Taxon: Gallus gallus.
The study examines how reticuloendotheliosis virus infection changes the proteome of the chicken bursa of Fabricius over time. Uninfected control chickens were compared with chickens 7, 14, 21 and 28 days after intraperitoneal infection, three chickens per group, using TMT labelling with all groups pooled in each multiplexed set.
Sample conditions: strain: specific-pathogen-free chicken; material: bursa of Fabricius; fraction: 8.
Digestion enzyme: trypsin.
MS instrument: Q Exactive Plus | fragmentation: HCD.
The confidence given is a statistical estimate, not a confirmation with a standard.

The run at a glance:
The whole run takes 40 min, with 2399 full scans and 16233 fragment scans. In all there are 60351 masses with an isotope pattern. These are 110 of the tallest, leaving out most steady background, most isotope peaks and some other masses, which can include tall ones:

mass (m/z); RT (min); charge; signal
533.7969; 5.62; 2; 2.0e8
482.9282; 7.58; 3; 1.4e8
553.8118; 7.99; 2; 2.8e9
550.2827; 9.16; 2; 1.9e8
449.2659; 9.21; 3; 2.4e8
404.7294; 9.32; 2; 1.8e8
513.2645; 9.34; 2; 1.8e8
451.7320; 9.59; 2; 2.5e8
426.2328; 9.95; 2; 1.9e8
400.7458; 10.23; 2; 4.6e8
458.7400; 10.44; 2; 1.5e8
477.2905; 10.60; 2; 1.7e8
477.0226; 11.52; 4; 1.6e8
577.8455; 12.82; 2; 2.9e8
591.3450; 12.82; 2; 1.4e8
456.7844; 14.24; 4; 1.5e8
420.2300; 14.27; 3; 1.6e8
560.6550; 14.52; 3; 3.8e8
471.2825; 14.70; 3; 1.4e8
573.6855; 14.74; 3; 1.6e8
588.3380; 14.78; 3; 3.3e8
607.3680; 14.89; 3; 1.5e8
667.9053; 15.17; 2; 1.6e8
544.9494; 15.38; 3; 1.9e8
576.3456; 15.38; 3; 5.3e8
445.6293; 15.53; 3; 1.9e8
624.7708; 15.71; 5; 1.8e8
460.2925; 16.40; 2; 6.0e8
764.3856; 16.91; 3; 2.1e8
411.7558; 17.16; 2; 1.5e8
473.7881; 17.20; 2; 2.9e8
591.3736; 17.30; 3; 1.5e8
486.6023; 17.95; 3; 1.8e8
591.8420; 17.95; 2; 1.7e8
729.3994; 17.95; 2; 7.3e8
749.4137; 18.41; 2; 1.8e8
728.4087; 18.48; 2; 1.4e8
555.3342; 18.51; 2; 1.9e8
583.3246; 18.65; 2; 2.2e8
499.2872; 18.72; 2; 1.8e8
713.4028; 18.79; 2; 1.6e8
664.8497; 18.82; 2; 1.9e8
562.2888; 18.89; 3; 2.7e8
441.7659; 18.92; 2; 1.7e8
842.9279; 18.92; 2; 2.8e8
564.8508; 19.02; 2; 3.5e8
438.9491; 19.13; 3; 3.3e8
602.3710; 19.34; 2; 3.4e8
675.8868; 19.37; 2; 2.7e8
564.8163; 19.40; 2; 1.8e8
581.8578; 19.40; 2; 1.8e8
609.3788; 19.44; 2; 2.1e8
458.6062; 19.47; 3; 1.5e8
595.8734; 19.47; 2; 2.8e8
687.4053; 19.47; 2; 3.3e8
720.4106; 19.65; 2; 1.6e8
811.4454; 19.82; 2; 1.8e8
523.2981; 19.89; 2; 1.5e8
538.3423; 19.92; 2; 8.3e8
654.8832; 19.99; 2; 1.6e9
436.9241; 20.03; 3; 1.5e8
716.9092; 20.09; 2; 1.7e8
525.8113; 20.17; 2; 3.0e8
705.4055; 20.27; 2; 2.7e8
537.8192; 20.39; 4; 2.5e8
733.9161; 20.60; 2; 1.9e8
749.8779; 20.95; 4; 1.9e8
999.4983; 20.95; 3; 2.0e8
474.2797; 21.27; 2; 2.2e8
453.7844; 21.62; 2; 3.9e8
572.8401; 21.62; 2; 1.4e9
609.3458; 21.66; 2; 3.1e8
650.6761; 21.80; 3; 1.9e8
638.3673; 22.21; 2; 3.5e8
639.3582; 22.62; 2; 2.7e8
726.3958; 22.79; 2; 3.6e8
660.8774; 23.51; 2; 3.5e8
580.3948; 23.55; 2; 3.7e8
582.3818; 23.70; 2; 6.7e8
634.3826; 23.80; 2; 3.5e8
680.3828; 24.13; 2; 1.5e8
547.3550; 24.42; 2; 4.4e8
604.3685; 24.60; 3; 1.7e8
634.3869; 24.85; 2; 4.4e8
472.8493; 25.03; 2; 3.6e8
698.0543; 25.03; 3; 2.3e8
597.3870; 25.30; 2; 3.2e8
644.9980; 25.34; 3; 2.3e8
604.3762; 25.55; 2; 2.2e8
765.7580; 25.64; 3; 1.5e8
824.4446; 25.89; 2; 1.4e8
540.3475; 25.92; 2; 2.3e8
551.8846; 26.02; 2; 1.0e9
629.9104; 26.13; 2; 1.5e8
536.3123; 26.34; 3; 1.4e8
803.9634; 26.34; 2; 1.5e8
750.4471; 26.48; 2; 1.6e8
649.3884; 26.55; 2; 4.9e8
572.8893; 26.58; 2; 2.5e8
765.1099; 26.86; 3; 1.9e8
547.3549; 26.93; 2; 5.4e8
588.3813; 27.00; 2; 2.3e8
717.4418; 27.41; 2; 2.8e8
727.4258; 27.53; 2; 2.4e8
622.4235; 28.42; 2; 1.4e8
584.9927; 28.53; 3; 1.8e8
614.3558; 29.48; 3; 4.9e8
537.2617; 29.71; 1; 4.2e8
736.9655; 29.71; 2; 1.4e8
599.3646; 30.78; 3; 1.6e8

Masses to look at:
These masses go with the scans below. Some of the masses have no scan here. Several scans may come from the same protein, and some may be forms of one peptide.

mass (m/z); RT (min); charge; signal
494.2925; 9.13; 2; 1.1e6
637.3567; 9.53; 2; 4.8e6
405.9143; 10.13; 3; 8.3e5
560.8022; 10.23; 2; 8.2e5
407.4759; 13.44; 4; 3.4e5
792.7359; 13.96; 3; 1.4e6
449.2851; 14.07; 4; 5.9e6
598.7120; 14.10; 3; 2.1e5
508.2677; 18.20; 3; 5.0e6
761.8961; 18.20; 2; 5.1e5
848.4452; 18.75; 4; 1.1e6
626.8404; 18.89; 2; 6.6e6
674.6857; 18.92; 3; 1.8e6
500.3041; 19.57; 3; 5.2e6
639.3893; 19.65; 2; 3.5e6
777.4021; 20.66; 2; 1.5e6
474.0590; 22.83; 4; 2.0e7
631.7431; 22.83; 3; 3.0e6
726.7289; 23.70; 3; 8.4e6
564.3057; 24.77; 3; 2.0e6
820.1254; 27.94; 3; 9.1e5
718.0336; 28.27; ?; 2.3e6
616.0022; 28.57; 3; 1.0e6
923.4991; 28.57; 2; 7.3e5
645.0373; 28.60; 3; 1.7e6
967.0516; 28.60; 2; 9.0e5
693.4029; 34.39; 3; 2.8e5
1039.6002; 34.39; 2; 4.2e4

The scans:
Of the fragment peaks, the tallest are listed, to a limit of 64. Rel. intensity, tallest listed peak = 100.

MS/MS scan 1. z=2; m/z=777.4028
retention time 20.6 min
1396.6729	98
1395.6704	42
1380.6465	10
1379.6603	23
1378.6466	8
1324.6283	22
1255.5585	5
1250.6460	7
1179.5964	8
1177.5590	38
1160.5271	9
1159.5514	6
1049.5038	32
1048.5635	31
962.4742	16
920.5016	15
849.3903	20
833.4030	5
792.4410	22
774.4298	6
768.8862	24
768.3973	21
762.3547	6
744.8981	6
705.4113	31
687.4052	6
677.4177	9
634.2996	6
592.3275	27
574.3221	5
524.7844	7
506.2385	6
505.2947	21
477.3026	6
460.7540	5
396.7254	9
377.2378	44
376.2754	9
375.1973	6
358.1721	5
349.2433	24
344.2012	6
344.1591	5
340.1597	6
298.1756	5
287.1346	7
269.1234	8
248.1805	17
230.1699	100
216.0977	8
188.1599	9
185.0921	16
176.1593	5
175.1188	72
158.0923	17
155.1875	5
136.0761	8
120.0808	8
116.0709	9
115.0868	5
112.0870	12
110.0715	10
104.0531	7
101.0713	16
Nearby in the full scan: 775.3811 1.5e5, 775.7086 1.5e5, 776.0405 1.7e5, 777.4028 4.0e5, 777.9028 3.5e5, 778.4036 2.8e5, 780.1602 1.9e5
Fragment matches:
175.1188: y1
375.1973: y3
506.2385: y4
634.2996: y5
762.3547: y6
849.3903: y7
962.4742: y8
1049.5038: y9
1177.5590: y10
377.2378: b1
505.2947: b2
592.3275: b3
705.4113: b4
792.4410: b5
920.5016: b6
1048.5635: b7
1179.5964: b8
1250.6460: b9
158.0923: y1-NH3
287.1346: y2-NH3
358.1721: y3-NH3
1159.5514: y10-H2O
1160.5271: y10-NH3
574.3221: b3-H2O
687.4052: b4-H2O
774.4298: b5-H2O
349.2433: a1
477.3026: a2
677.4177: a4
768.3973: prec-H2O++
768.8862: prec-NH3++
216.0977: internal-QS
101.0713: Imm-Q
104.0531: Imm-M
112.0870: Imm-R-NH3
120.0808: Imm-F
230.1699: cleaved tag
Ranking:
1. (tmt)-FQSLSQQMAER (confident)

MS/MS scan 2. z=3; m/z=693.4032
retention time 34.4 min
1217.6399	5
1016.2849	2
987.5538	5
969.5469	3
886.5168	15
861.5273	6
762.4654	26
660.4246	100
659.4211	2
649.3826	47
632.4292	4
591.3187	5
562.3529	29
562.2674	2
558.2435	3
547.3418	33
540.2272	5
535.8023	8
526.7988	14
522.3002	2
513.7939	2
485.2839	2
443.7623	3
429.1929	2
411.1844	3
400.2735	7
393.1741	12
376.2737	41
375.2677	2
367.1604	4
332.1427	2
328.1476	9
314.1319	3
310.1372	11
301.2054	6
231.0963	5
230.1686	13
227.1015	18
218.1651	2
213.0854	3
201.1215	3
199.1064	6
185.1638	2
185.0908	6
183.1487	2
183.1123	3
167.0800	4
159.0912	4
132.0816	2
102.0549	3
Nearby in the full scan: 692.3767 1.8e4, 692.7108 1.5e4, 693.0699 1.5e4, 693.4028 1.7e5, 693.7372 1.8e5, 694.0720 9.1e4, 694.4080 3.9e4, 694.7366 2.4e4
Fragment matches:
376.2737: y1
562.3529: y2
649.3826: y3
762.4654: y4
861.5273: y5
301.2054: b1
400.2735: b2
547.3418: b3
660.4246: b4
886.5168: b6
969.5469: b7-H2O
632.4292: a4
183.1123: internal-LS-H2O
199.1064: internal-PE-CO
201.1215: internal-LS
213.0854: internal-ET-H2O
227.1015: internal-PE
231.0963: internal-ET
310.1372: internal-PET-H2O
314.1319: internal-ETT-H2O
328.1476: internal-PET
332.1427: internal-ETT
429.1929: internal-PETT
102.0549: Imm-E
159.0912: Imm-W
230.1686: cleaved tag
Ranking:
1. (tmt)-AVFIPETTEVLSWK(tmt) (confident)

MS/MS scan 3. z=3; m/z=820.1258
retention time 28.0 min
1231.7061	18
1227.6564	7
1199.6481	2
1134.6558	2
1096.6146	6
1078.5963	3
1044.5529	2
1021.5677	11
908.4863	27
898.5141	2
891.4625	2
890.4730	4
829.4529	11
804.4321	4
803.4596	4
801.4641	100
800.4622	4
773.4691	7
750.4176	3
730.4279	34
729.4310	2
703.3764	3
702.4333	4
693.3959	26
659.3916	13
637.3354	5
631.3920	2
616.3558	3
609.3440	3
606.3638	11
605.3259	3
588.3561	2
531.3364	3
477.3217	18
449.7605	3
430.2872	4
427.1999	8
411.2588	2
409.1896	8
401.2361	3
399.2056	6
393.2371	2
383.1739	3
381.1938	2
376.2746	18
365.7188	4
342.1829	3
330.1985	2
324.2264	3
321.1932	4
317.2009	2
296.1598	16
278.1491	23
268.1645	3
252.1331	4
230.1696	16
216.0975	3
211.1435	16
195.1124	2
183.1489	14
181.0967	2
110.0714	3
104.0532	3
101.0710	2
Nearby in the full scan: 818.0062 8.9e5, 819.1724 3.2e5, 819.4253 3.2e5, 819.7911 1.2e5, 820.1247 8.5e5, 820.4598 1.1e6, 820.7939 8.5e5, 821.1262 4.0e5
Fragment matches:
376.2746: y1
477.3217: y2
606.3638: y3
693.3959: y4
908.4863: y6
1021.5677: y7
1134.6558: y8
1231.7061: y9
616.3558: y9++
829.4529: y13++
317.2009: b1
430.2872: b2
531.3364: b3
659.3916: b4
730.4279: b5
801.4641: b6
898.5141: b7
1096.6146: b9
1227.6564: b10
588.3561: y3-H2O
804.4321: y5-NH3
890.4730: y6-H2O
891.4625: y6-NH3
1078.5963: b9-H2O
631.3920: a4
702.4333: a5
773.4691: a6
183.1489: internal-PI-CO
195.1124: internal-PP
211.1435: internal-PI
216.0975: internal-SQ
278.1491: internal-PPT-H2O
296.1598: internal-PPT
324.2264: internal-PII
342.1829: internal-MPI
411.2588: internal-PIIS
427.1999: internal-PPTM
637.3354: internal-PPTMPI
101.0710: Imm-Q
104.0532: Imm-M
230.1696: cleaved tag
Ranking:
1. (tmt)-SLTQAAPPTMPIISQSETK(tmt) (confident)

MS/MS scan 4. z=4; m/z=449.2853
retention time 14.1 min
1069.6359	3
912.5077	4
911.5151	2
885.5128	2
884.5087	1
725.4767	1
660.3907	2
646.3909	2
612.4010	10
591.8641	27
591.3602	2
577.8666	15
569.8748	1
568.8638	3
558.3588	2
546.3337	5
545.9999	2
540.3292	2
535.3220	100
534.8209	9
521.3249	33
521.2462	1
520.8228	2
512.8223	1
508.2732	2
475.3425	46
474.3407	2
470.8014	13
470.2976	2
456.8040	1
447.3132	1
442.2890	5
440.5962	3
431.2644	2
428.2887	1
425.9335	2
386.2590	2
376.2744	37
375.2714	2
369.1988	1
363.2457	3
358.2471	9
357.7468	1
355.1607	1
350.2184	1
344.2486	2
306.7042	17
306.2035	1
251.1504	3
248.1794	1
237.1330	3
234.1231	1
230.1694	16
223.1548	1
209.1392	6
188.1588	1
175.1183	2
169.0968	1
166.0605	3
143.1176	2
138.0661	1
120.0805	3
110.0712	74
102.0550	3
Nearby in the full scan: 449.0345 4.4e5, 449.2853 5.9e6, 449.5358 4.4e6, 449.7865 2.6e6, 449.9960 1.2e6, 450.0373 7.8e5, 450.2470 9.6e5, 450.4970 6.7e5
Fragment matches:
376.2744: y1
475.3425: y2
612.4010: y3
306.7042: y3++
363.2457: y4++
358.2471: b3++
442.2890: b5++
470.8014: b6++
1069.6359: b7
535.3220: b7++
591.8641: b8++
660.3907: b9++
440.5962: b9+++
169.0968: internal-PA
209.1392: internal-HV-CO
223.1548: internal-IH-CO
237.1330: internal-HV
251.1504: internal-IH
350.2184: internal-IHV
355.1607: internal-PAGE
102.0550: Imm-E
110.0712: Imm-H
230.1694: cleaved tag
Ranking:
1. (tmt)-GAK(tmt)PAGEIHVK(tmt) (confident)

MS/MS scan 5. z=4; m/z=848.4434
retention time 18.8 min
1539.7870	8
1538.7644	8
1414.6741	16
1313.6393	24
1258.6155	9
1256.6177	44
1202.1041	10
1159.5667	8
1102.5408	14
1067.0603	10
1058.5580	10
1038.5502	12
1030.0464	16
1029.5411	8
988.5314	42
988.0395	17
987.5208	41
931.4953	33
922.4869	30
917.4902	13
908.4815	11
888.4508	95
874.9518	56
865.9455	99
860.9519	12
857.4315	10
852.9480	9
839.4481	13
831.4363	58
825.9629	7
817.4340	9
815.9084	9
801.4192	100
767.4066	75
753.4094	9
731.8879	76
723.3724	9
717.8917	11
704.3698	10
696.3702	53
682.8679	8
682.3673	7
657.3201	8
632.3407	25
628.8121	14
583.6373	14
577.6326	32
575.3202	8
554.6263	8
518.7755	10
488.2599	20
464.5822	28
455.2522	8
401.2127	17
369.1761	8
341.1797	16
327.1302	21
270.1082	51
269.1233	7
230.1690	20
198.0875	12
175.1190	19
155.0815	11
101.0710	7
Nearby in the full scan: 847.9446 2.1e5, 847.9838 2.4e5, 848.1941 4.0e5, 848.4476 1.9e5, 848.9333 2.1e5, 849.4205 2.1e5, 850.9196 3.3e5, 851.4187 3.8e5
Fragment matches:
175.1190: y1
704.3698: y6
801.4192: y7
401.2127: y7++
888.4508: y8
987.5208: y9
1102.5408: y10
1159.5667: y11
1256.6177: y12
628.8121: y12++
1313.6393: y13
657.3201: y13++
1414.6741: y14
908.4815: b5
518.7755: b6++
575.3202: b7++
632.3407: b8++
696.3702: b9++
464.5822: b9+++
731.8879: b10++
488.2599: b10+++
767.4066: b11++
831.4363: b12++
554.6263: b12+++
874.9518: b13++
583.6373: b13+++
931.4953: b14++
988.0395: b15++
1038.5502: b16++
1067.0603: b17++
723.3724: b10-NH3++
865.9455: b13-H2O++
922.4869: b14-H2O++
1030.0464: b16-NH3++
1058.5580: b17-NH3++
155.0815: internal-GP
270.1082: internal-PGD
327.1302: internal-GPGD
369.1761: internal-PGDV
101.0710: Imm-Q
230.1690: cleaved tag
988.5314: y9 M+1
Ranking:
1. (tmt)-RQQHEQLNQAAQSILTGPGDVSPSTNQVR at M+2 (confident)

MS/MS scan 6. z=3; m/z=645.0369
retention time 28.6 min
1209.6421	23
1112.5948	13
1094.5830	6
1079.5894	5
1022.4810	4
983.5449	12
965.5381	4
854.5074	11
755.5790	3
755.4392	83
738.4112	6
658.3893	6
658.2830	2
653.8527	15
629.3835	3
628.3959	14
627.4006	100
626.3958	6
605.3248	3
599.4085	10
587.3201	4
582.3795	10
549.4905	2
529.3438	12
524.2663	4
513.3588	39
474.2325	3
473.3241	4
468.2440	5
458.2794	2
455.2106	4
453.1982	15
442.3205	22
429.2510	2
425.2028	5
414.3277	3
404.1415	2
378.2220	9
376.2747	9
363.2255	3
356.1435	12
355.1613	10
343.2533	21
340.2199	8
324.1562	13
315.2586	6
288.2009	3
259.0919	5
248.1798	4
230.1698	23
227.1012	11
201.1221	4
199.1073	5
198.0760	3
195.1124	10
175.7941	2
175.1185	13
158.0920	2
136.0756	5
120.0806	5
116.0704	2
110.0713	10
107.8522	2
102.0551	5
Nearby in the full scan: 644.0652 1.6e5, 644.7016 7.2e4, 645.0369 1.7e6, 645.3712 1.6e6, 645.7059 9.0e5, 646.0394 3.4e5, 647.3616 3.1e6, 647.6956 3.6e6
Fragment matches:
175.1185: y1
288.2009: y2
529.3438: y4
658.3893: y5
755.4392: y6
378.2220: y6++
854.5074: y7
983.5449: y8
1112.5948: y9
1209.6421: y10
605.3248: y10++
653.8527: y11++
343.2533: b1
442.3205: b2
513.3588: b3
627.4006: b4
1079.5894: b8
158.0920: y1-NH3
738.4112: y6-NH3
965.5381: y8-H2O
1094.5830: y9-H2O
315.2586: a1
414.3277: a2
599.4085: a4
195.1124: internal-PP
199.1073: internal-PE-CO
227.1012: internal-PE
259.0919: internal-EE
324.1562: internal-PPE
355.1613: internal-PEQ
356.1435: internal-PEE
453.1982: internal-PPEE
455.2106: internal-PEEV
468.2440: internal-PEQL
102.0551: Imm-E
230.1698: cleaved tag
Ranking:
1. (tmt)-IVANPPEEVPEQLLR (confident)

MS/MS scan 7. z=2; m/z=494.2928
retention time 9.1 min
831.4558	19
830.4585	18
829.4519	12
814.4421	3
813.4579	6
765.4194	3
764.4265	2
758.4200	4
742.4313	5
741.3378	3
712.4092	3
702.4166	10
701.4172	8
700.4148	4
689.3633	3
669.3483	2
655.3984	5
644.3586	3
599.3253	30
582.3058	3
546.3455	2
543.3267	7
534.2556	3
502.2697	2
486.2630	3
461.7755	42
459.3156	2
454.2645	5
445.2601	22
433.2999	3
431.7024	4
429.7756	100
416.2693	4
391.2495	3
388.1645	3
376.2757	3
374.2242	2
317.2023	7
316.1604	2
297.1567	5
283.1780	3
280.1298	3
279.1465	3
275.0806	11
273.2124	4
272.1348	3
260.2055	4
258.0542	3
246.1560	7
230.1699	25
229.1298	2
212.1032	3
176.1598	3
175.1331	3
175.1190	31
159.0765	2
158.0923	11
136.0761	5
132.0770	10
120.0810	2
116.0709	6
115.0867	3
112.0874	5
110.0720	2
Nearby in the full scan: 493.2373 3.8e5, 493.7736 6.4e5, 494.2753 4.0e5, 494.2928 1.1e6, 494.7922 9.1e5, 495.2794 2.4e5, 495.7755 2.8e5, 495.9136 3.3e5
Fragment matches:
175.1190: y1
246.1560: y2
543.3267: y5
317.2023: b1
445.2601: b2
655.3984: b4
742.4313: b5
158.0923: y1-NH3
229.1298: y2-NH3
316.1604: y3-NH3
112.0874: Imm-R-NH3
230.1699: cleaved tag
Ranking:
1. (tmt)-SQPISAR (possible)

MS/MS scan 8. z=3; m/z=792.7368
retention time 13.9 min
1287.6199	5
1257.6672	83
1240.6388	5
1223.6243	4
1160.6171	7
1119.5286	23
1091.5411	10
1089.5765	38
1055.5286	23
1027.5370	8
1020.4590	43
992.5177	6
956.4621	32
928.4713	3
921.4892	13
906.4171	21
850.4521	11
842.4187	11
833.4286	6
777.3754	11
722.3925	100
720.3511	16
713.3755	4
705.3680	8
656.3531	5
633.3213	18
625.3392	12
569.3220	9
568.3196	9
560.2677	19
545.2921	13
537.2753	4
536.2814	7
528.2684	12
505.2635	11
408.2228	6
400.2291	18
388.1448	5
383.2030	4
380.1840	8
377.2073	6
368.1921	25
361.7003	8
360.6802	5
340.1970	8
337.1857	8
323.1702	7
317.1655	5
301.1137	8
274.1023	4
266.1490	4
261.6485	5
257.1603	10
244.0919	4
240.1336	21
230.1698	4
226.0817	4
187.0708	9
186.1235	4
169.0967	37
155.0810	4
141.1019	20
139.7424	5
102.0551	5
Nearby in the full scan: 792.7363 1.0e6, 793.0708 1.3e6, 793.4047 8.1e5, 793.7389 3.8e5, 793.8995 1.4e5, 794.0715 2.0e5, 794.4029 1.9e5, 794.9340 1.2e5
Fragment matches:
400.2291: y4
568.3196: y6
625.3392: y7
722.3925: y8
361.7003: y8++
850.4521: y9
921.4892: y10
992.5177: y11
1089.5765: y12
545.2921: y12++
1160.6171: y13
1257.6672: y14
377.2073: b1
505.2635: b2
633.3213: b3
720.3511: b4
777.3754: b5
906.4171: b6
1020.4590: b7
1119.5286: b8
1287.6199: b10
383.2030: y4-NH3
705.3680: y8-NH3
833.4286: y9-NH3
1240.6388: y14-NH3
569.3220: b3-CH4SO
656.3531: b4-CH4SO
713.3755: b5-CH4SO
842.4187: b6-CH4SO
956.4621: b7-CH4SO
1055.5286: b8-CH4SO
1223.6243: b10-CH4SO
141.1019: internal-PA-CO
155.0810: internal-PG
169.0967: internal-PA
187.0708: internal-GE
226.0817: internal-EN-H2O
240.1336: internal-APA
244.0919: internal-EN
266.1490: internal-PAP
274.1023: internal-SGE
301.1137: internal-GEN
323.1702: internal-PGPA
337.1857: internal-PAPA
368.1921: internal-PAAQ
388.1448: internal-SGEN
408.2228: internal-PAPAA
536.2814: internal-PAPAAQ
102.0551: Imm-E
230.1698: cleaved tag
Ranking:
1. (tmt)-M(ox)QQSGENVPAPAAQPGPAPAGR (confident)

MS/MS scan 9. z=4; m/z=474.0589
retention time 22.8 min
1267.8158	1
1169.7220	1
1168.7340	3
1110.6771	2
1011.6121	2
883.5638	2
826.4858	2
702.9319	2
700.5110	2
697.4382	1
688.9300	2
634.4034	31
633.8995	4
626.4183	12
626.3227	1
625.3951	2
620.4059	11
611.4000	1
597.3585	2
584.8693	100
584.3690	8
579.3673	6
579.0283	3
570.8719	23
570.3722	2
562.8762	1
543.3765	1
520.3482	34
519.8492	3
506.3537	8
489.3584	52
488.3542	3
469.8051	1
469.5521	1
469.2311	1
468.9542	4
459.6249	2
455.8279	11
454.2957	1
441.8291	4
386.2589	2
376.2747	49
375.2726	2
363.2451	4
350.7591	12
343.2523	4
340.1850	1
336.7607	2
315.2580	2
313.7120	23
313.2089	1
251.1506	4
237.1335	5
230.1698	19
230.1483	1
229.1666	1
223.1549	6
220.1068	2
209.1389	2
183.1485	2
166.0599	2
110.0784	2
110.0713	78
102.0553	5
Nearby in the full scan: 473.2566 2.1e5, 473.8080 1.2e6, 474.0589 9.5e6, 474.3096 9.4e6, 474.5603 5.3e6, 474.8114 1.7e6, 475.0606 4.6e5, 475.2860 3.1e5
Fragment matches:
376.2747: y1
489.3584: y2
626.4183: y3
313.7120: y3++
363.2451: y4++
597.3585: y8++
343.2523: b1
700.5110: b2
350.7591: b2++
455.8279: b4++
520.3482: b5++
1168.7340: b6
584.8693: b6++
634.4034: b7++
702.9319: b8++
468.9542: b8+++
625.3951: b7-H2O++
315.2580: a1
469.5521: prec-H2O++++
469.8051: prec-NH3++++
209.1389: internal-VH-CO
223.1549: internal-HI-CO
237.1335: internal-VH
251.1506: internal-HI
340.1850: internal-PLE
469.2311: internal-PLEE
697.4382: internal-K(tmt)PLE
102.0553: Imm-E
110.0713: Imm-H
230.1698: cleaved tag
Ranking:
1. (tmt)-IK(tmt)PLEEVHIK(tmt) (confident)

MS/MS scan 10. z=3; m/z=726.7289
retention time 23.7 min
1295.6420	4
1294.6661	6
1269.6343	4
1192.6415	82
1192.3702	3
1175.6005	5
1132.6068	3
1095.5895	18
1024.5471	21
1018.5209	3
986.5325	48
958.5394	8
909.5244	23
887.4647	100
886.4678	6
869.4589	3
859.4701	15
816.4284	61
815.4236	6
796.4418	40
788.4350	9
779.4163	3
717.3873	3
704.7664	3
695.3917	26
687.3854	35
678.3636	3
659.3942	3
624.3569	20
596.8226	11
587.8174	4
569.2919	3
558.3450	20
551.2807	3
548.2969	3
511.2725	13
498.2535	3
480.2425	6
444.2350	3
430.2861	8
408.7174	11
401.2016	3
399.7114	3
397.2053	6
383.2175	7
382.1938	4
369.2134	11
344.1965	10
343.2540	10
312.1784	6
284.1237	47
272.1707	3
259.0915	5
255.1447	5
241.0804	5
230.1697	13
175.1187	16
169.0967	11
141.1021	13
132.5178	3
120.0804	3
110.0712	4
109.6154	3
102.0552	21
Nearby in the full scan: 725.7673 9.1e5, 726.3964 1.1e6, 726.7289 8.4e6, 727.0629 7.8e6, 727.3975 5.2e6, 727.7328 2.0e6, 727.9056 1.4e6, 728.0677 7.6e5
Fragment matches:
175.1187: y1
312.1784: y2
383.2175: y3
511.2725: y4
624.3569: y5
695.3917: y6
796.4418: y7
909.5244: y8
1024.5471: y9
1095.5895: y10
548.2969: y10++
1192.6415: y11
596.8226: y11++
343.2540: b1
430.2861: b2
558.3450: b3
687.3854: b4
816.4284: b5
887.4647: b6
986.5325: b7
678.3636: y6-NH3
779.4163: y7-NH3
587.8174: y11-H2O++
869.4589: b6-H2O
659.3942: a4
788.4350: a5
859.4701: a6
958.5394: a7
141.1021: internal-PA-CO
169.0967: internal-PA
241.0804: internal-EE-H2O
259.0915: internal-EE
284.1237: internal-PAD
397.2053: internal-EAVP
401.2016: internal-ADLT
498.2535: internal-PADLT
569.2919: internal-PADLTA
102.0552: Imm-E
110.0712: Imm-H
230.1697: cleaved tag
Ranking:
1. (tmt)-LSQEEAVPADLTAIQAHR (confident)

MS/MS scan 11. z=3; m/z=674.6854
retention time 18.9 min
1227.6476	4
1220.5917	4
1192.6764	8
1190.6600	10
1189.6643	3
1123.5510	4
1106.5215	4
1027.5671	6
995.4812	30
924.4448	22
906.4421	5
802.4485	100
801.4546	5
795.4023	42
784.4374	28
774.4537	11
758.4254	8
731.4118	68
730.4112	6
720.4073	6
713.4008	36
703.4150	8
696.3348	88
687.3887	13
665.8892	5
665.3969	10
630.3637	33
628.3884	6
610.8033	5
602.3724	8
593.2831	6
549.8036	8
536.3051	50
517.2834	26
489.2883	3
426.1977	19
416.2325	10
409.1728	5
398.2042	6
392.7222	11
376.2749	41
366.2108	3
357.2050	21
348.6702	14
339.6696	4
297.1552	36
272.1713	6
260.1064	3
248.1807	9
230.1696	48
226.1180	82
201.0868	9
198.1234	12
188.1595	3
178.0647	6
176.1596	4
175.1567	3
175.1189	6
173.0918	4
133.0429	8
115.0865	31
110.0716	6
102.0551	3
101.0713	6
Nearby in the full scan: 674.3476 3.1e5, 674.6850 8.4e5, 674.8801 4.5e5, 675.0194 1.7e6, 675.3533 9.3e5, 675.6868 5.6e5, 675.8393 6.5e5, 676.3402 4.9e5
Fragment matches:
376.2749: y1
536.3051: y2
696.3348: y3
348.6702: y3++
795.4023: y4
398.2042: y4++
924.4448: y5
995.4812: y6
1220.5917: y8
610.8033: y8++
416.2325: b2
517.2834: b3
630.3637: b4
731.4118: b5
802.4485: b6
1027.5671: b8
1227.6476: b10
906.4421: y5-H2O
1106.5215: y7-NH3
713.4008: b5-H2O
784.4374: b6-H2O
489.2883: a3
602.3724: a4
703.4150: a5
774.4537: a6
173.0918: internal-TA
198.1234: internal-PQ-CO
201.0868: internal-AE
226.1180: internal-PQ
260.1064: internal-VC(cam)
297.1552: internal-APQ
426.1977: internal-PQAE
101.0713: Imm-Q
102.0551: Imm-E
133.0429: Imm-C(cam)
230.1696: cleaved tag
Ranking:
1. (tmt)-GETLTAPQAEVC(cam)C(cam)K(tmt) (confident)

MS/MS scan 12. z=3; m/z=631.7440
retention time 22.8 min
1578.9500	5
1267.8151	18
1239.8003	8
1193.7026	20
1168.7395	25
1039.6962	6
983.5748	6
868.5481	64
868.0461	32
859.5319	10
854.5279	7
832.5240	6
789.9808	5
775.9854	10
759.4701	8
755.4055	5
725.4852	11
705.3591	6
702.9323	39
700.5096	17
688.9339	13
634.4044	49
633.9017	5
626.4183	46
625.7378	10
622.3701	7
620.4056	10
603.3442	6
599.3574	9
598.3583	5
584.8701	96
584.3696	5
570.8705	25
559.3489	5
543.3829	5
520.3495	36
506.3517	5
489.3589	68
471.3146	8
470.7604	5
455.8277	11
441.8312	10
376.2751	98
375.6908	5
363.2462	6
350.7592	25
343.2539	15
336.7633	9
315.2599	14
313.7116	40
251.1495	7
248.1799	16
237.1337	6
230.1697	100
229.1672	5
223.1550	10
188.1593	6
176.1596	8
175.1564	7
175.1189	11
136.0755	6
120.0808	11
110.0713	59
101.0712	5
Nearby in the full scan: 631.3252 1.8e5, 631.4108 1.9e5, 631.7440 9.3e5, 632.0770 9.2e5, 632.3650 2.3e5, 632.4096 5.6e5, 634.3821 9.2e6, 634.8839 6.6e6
The same neutral mass as scan 9, at another charge and at about the same time. The peaks in common include that scan's b6++, b7++, b8++, y1, y2, y3, y3++ and y4++.
Fragment matches:
376.2751: y1
489.3589: y2
626.4183: y3
313.7116: y3++
725.4852: y4
363.2462: y4++
854.5279: y5
983.5748: y6
1193.7026: y8
775.9854: y9++
343.2539: b1
700.5096: b2
350.7592: b2++
455.8277: b4++
1039.6962: b5
520.3495: b5++
1168.7395: b6
584.8701: b6++
634.4044: b7++
702.9323: b8++
759.4701: b9++
315.2599: a1
625.7378: prec-H2O+++
223.1550: internal-HI-CO
237.1337: internal-VH
251.1495: internal-HI
705.3591: internal-PLEEVH
110.0713: Imm-H
230.1697: cleaved tag
Ranking:
1. (tmt)-IK(tmt)PLEEVHIK(tmt) (confident)

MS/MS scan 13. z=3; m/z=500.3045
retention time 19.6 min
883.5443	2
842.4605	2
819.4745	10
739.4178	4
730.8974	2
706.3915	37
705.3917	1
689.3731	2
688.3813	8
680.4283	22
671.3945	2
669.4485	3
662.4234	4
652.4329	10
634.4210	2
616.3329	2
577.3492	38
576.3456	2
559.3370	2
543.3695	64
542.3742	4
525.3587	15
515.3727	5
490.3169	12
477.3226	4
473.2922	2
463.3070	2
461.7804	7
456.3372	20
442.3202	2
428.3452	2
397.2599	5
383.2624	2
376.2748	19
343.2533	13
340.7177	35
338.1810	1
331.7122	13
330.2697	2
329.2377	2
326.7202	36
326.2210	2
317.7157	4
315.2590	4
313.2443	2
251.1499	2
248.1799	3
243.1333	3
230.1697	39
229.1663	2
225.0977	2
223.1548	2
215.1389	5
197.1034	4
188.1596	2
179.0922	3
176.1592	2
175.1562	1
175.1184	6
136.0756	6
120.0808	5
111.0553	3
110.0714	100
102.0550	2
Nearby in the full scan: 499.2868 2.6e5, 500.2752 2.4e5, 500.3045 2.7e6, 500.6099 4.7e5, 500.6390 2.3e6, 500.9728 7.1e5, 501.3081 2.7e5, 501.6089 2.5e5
Fragment matches:
376.2748: y1
490.3169: y2
577.3492: y3
706.3915: y4
819.4745: y5
343.2533: b1
456.3372: b2
543.3695: b3
680.4283: b4
340.7177: b4++
397.2599: b5++
461.7804: b6++
473.2922: y2-NH3
559.3370: y3-H2O
688.3813: y4-H2O
525.3587: b3-H2O
662.4234: b4-H2O
331.7122: b4-H2O++
315.2590: a1
428.3452: a2
515.3727: a3
652.4329: a4
197.1034: internal-SH-CO
215.1389: internal-LE-CO
223.1548: internal-HL-CO
225.0977: internal-SH
243.1333: internal-LE
251.1499: internal-HL
338.1810: internal-LSH
102.0550: Imm-E
110.0714: Imm-H
230.1697: cleaved tag
Ranking:
1. (tmt)-LLSHLESNK(tmt) (confident)

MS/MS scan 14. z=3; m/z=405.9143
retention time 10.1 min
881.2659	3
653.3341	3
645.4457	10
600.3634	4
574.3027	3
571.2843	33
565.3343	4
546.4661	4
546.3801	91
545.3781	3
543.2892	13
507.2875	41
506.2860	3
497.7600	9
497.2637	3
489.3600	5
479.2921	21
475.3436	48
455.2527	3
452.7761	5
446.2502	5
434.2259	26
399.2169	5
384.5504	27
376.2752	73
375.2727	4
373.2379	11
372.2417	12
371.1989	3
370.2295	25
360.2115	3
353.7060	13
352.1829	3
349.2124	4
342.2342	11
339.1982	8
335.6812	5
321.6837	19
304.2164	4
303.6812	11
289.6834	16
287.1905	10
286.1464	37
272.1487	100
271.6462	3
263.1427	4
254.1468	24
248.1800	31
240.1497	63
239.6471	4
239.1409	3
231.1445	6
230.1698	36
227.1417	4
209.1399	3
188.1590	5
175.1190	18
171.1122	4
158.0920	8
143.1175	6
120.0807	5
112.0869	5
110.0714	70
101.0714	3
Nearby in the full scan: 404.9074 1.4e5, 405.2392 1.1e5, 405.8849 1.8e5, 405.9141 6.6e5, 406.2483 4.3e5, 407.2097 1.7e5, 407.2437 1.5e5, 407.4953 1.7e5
Fragment matches:
376.2752: y1
475.3436: y2
546.3801: y3
645.4457: y4
287.1905: b1
434.2259: b2
571.2843: b3
286.1464: b3++
335.6812: b4++
371.1989: b5++
370.2295: b2-CH4SO
507.2875: b3-CH4SO
543.2892: a3
143.1175: internal-VA-CO
171.1122: internal-VA
110.0714: Imm-H
230.1698: cleaved tag
Ranking:
1. (tmt)-GM(ox)HVAVK(tmt) (confident)

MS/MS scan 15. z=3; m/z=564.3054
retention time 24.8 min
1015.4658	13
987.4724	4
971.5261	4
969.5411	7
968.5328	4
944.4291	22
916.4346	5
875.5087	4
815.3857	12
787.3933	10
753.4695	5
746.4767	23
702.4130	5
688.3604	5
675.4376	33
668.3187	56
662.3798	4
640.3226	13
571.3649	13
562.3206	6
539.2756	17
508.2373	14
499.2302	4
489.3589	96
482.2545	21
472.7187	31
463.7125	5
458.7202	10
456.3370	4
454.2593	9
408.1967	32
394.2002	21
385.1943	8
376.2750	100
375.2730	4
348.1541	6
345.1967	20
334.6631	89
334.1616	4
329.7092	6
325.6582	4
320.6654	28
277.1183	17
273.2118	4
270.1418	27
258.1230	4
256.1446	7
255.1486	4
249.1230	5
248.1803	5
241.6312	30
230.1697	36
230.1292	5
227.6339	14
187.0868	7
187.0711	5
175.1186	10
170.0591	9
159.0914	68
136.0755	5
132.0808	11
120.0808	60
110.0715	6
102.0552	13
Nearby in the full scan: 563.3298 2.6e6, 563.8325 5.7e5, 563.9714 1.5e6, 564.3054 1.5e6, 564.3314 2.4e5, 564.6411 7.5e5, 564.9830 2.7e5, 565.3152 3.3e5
Fragment matches:
376.2750: y1
489.3589: y2
675.4376: y3
746.4767: y4
875.5087: y5
345.1967: b1
482.2545: b2
241.6312: b2++
539.2756: b3
270.1418: b3++
668.3187: b4
334.6631: b4++
815.3857: b5
408.1967: b5++
944.4291: b6
472.7187: b6++
1015.4658: b7
508.2373: b7++
329.7092: y3-NH3++
325.6582: b4-H2O++
463.7125: b6-H2O++
499.2302: b7-H2O++
454.2593: a2
640.3226: a4
787.3933: a5
916.4346: a6
987.4724: a7
187.0711: internal-GE
230.1292: internal-AW-CO
249.1230: internal-EF-CO
258.1230: internal-AW
277.1183: internal-EF
348.1541: internal-FEA
102.0552: Imm-E
110.0715: Imm-H
120.0808: Imm-F
159.0914: Imm-W
230.1697: cleaved tag
Ranking:
1. (tmt)-DHGEFEAWLK(tmt) at M+1 (confident)

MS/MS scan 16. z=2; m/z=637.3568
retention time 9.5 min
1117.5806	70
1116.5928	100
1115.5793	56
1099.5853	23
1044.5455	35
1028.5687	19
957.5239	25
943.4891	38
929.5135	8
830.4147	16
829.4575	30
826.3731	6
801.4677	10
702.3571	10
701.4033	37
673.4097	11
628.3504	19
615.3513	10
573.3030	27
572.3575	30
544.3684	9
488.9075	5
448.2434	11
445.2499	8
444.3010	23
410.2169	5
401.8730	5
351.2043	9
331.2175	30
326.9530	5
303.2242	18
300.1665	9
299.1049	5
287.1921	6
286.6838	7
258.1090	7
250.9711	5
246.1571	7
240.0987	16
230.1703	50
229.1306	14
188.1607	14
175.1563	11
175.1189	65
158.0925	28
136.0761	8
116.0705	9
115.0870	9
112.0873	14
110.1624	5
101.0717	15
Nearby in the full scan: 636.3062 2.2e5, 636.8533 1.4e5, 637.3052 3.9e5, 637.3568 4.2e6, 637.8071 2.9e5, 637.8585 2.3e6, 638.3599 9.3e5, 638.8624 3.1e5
Fragment matches:
175.1189: y1
246.1571: y2
445.2499: y4
573.3030: y5
702.3571: y6
830.4147: y7
943.4891: y8
331.2175: b1
444.3010: b2
572.3575: b3
701.4033: b4
829.4575: b5
957.5239: b6
1028.5687: b7
1099.5853: b8
158.0925: y1-NH3
229.1306: y2-NH3
300.1665: y3-NH3
303.2242: a1
544.3684: a3
673.4097: a4
801.4677: a5
628.3504: prec-H2O++
240.0987: internal-QE-H2O
258.1090: internal-QE
101.0717: Imm-Q
112.0873: Imm-R-NH3
230.1703: cleaved tag
Ranking:
1. (tmt)-TLQEQQAAR (confident)

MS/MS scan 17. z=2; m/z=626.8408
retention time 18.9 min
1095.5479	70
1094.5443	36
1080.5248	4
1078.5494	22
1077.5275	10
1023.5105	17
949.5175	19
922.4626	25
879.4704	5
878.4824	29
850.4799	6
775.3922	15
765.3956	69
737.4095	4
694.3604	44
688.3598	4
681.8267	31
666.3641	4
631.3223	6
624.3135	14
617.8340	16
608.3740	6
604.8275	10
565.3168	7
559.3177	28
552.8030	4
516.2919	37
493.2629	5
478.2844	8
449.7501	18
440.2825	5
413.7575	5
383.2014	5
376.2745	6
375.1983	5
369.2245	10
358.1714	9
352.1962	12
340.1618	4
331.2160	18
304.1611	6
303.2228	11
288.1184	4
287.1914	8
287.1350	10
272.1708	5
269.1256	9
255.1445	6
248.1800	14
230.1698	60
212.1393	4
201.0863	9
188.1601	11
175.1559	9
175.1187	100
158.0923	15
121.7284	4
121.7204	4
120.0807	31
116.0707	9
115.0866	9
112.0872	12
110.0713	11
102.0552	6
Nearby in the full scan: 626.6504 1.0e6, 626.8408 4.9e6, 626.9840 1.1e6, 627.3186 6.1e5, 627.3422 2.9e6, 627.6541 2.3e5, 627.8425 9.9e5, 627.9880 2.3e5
Fragment matches:
175.1187: y1
304.1611: y2
375.1983: y3
559.3177: y5
688.3598: y6
775.3922: y7
922.4626: y8
331.2160: b1
478.2844: b2
565.3168: b3
694.3604: b4
765.3956: b5
878.4824: b6
949.5175: b7
1078.5494: b8
158.0923: y1-NH3
287.1350: y2-NH3
358.1714: y3-NH3
303.2228: a1
666.3641: a4
850.4799: a6
617.8340: prec-H2O++
201.0863: internal-EA
288.1184: internal-SEA
102.0552: Imm-E
112.0872: Imm-R-NH3
120.0807: Imm-F
230.1698: cleaved tag
Ranking:
1. (tmt)-TFSEALAER (confident)

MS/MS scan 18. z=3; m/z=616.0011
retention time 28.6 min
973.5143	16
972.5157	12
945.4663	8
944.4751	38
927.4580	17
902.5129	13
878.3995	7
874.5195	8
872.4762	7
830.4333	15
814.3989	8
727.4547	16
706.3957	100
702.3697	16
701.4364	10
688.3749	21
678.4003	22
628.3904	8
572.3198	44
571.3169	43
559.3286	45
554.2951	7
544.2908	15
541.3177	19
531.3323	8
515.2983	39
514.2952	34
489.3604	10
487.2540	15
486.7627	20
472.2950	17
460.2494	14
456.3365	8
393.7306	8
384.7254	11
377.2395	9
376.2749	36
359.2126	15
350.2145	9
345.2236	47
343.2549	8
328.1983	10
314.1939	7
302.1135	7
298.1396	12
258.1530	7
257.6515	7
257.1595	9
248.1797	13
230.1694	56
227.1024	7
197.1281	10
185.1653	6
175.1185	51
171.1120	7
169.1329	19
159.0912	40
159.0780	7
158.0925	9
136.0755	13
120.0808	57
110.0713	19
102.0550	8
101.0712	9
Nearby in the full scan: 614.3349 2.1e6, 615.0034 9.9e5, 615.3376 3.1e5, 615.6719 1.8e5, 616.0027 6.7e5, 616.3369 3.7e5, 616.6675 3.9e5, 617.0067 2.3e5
Fragment matches:
175.1185: y1
345.2236: y3
460.2494: y4
702.3697: y6
830.4333: y7
944.4751: y8
359.2126: b1
472.2950: b2
559.3286: b3
706.3957: b4
902.5129: b6
158.0925: y1-NH3
257.1595: y2-NH3
328.1983: y3-NH3
927.4580: y8-NH3
541.3177: b3-H2O
531.3323: a3
678.4003: a4
874.5195: a6
169.1329: internal-PV-CO
171.1120: internal-AV
197.1281: internal-PV
101.0712: Imm-Q
102.0550: Imm-E
120.0808: Imm-F
230.1694: cleaved tag
Ranking:
1. (tmt)-ELSFPVNQELDAVR (confident)

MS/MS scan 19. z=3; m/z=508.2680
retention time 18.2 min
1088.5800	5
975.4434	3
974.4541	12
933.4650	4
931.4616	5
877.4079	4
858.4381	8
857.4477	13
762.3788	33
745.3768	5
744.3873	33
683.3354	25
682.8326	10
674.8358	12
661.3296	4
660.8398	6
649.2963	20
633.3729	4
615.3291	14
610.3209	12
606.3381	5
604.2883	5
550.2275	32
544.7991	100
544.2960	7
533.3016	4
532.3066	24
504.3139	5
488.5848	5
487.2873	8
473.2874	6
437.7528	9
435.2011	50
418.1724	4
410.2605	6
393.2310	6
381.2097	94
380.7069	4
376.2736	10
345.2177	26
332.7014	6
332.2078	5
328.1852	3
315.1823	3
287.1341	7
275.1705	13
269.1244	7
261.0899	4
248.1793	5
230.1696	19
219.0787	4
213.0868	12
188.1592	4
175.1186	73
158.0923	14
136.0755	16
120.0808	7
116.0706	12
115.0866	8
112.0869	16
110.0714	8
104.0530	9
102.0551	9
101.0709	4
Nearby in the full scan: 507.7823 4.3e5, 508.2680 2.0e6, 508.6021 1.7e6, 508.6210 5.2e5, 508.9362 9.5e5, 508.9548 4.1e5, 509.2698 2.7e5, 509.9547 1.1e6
Fragment matches:
175.1186: y1
435.2011: y3
550.2275: y4
649.2963: y5
762.3788: y6
877.4079: y7
974.4541: y8
393.2310: b1
275.1705: b2++
381.2097: b4++
437.7528: b5++
487.2873: b6++
544.7991: b7++
610.3209: b8++
674.8358: b9++
158.0923: y1-NH3
287.1341: y2-NH3
418.1724: y3-NH3
532.3066: b2-NH3
315.1823: b3-NH3++
744.3873: b4-NH3
213.0868: internal-PD
261.0899: internal-ME
328.1852: internal-DLV
102.0551: Imm-E
104.0530: Imm-M
112.0869: Imm-R-NH3
136.0755: Imm-Y
230.1696: cleaved tag
Ranking:
1. (tmt)-YRPDLVDMER (confident)

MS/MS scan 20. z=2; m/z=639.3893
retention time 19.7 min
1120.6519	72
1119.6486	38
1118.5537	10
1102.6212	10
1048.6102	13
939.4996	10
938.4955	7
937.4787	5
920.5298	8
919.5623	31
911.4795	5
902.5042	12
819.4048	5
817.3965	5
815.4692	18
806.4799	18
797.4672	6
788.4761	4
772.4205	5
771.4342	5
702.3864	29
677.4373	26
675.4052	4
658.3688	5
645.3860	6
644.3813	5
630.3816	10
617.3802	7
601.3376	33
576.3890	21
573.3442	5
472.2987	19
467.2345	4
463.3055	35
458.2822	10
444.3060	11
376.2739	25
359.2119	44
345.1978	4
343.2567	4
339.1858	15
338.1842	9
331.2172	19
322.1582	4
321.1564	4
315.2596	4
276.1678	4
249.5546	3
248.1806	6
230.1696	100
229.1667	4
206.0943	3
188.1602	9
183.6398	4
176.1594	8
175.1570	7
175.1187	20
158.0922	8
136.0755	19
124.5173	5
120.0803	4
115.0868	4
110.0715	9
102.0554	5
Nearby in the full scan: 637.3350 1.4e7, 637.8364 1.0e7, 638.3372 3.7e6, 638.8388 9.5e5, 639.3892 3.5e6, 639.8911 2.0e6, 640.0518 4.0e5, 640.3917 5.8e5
Fragment matches:
376.2739: y1
463.3055: y2
576.3890: y3
677.4373: y4
806.4799: y5
919.5623: y6
359.2119: b1
472.2987: b2
601.3376: b3
702.3864: b4
815.4692: b5
902.5042: b6
788.4761: y5-H2O
797.4672: b5-H2O
331.2172: a1
444.3060: a2
573.3442: a3
630.3816: prec-H2O++
102.0554: Imm-E
230.1696: cleaved tag
Ranking:
1. (tmt)-ELETLSK(tmt) (confident)

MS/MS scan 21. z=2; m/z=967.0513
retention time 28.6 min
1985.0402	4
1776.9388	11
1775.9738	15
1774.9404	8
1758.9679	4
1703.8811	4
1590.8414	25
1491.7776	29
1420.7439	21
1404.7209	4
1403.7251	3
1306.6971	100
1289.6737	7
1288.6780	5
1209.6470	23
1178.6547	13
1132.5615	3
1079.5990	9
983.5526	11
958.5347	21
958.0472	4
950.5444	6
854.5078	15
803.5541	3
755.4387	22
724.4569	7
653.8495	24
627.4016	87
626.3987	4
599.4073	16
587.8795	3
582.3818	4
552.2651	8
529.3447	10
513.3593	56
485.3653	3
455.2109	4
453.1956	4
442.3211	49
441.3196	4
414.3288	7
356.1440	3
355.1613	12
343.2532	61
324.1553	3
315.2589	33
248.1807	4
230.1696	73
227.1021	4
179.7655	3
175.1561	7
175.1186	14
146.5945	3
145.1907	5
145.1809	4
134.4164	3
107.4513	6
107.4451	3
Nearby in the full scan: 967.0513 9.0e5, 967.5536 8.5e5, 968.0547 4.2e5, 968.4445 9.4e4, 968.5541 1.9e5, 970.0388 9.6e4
Same neutral mass as scan 6, in a different charge state and at about the same time. Recurring here: scan 6's b8, y1, y4, y6, y7, y8, y10 and y11++.
Fragment matches:
175.1186: y1
529.3447: y4
755.4387: y6
854.5078: y7
983.5526: y8
1209.6470: y10
1306.6971: y11
653.8495: y11++
1420.7439: y12
1491.7776: y13
1590.8414: y14
343.2532: b1
442.3211: b2
513.3593: b3
627.4016: b4
724.4569: b5
950.5444: b7
1079.5990: b8
1178.6547: b9
1758.9679: b14
1288.6780: y11-H2O
1289.6737: y11-NH3
1403.7251: y12-NH3
315.2589: a1
414.3288: a2
485.3653: a3
599.4073: a4
958.0472: prec-H2O++
958.5347: prec-NH3++
227.1021: internal-PE
324.1553: internal-PPE
355.1613: internal-PEQ
356.1440: internal-PEE
453.1956: internal-PPEE
455.2109: internal-PEEV
552.2651: internal-PPEEV
230.1696: cleaved tag
1404.7209: y12-NH3 M+1
Ranking:
1. (tmt)-IVANPPEEVPEQLLR (confident)

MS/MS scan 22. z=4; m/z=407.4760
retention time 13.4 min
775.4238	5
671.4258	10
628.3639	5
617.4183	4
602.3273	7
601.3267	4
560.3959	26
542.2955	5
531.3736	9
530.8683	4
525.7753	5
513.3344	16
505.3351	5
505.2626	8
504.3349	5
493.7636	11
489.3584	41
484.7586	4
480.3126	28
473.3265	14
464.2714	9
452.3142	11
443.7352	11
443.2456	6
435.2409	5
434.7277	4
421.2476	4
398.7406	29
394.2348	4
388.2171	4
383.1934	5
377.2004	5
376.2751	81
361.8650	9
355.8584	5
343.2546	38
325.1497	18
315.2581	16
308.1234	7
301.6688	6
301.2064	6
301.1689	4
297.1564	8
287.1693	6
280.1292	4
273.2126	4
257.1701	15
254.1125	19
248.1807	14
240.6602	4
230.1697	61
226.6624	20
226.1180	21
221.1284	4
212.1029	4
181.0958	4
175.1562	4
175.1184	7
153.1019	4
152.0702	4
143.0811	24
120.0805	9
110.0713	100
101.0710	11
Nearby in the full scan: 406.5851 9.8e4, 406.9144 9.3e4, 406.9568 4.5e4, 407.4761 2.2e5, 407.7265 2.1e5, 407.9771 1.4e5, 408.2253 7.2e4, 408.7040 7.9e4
Fragment matches:
376.2751: y1
513.3344: y2
257.1701: y2++
628.3639: y3
775.4238: y4
388.2171: y4++
383.1934: y7+++
343.2546: b1
480.3126: b2
240.6602: b2++
443.2456: y5-H2O++
443.7352: y5-NH3++
315.2581: a1
452.3142: a2
101.0710: Imm-Q
110.0713: Imm-H
120.0805: Imm-F
230.1697: cleaved tag
Ranking:
1. (tmt)-LHPM(ox)QFDHK(tmt) (confident)

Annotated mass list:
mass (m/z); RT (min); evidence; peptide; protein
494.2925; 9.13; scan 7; (tmt)-SQPISAR (uncertain); MACF1, if the peptide is right
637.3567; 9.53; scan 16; (tmt)-TLQEQQAAR; MACF1
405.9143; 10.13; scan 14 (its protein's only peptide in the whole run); (tmt)-GM(ox)HVAVK(tmt); CLK4 (rests on one peptide)
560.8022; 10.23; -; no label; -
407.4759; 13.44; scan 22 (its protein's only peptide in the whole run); (tmt)-LHPM(ox)QFDHK(tmt); MED7 (rests on one peptide)
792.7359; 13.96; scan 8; (tmt)-M(ox)QQSGENVPAPAAQPGPAPAGR; ZC3H11A
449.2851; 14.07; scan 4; (tmt)-GAK(tmt)PAGEIHVK(tmt); ZC3H11A
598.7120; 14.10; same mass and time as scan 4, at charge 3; (tmt)-GAK(tmt)PAGEIHVK(tmt); ZC3H11A
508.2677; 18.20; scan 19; (tmt)-YRPDLVDMER; MACF1
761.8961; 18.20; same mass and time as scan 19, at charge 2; (tmt)-YRPDLVDMER; MACF1
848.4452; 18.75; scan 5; (tmt)-RQQHEQLNQAAQSILTGPGDVSPSTNQVR at M+2; MACF1
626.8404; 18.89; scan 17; (tmt)-TFSEALAER; ZC3H11A
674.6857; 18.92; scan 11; (tmt)-GETLTAPQAEVC(cam)C(cam)K(tmt); ZC3H11A
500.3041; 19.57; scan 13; (tmt)-LLSHLESNK(tmt); MACF1
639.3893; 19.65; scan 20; (tmt)-ELETLSK(tmt); MACF1
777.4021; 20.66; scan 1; (tmt)-FQSLSQQMAER; MACF1
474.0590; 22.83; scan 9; (tmt)-IK(tmt)PLEEVHIK(tmt); ZC3H11A
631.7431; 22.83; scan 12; (tmt)-IK(tmt)PLEEVHIK(tmt); ZC3H11A
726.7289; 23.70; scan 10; (tmt)-LSQEEAVPADLTAIQAHR; MACF1
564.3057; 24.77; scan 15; (tmt)-DHGEFEAWLK(tmt) at M+1; MACF1
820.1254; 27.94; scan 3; (tmt)-SLTQAAPPTMPIISQSETK(tmt); MACF1
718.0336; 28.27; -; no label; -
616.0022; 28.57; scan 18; (tmt)-ELSFPVNQELDAVR; MACF1
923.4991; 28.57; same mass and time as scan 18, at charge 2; (tmt)-ELSFPVNQELDAVR; MACF1
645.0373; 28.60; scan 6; (tmt)-IVANPPEEVPEQLLR; MACF1
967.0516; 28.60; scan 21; (tmt)-IVANPPEEVPEQLLR; MACF1
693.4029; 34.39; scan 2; (tmt)-AVFIPETTEVLSWK(tmt); MACF1
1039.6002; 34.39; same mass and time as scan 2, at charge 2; (tmt)-AVFIPETTEVLSWK(tmt); MACF1

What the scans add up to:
- Scans 1, 2, 3, 5, 6, 10, 13, 15, 16, 18, 19, 20 and 21: 12 peptides of Microtubule actin crosslinking factor 1 (MACF1, A0A8V0Z4R2). These scans cover residues 229-238, 1173-1190, 1686-1694, 1885-1898, 3308-3321, 3323-3337, 3501-3509, 3776-3785, 3976-3986, 4514-4542, 5089-5095 and 6955-6973 of its 7412 residues. Scan 7 may belong here too.
- Scans 4, 8, 9, 11, 12 and 17: 5 peptides of Zinc finger CCCH domain-containing protein 11A (ZC3H11A, Q5ZJJ1). These scans cover residues 322-332, 346-359, 377-385, 433-442 and 455-476 of its 723 residues.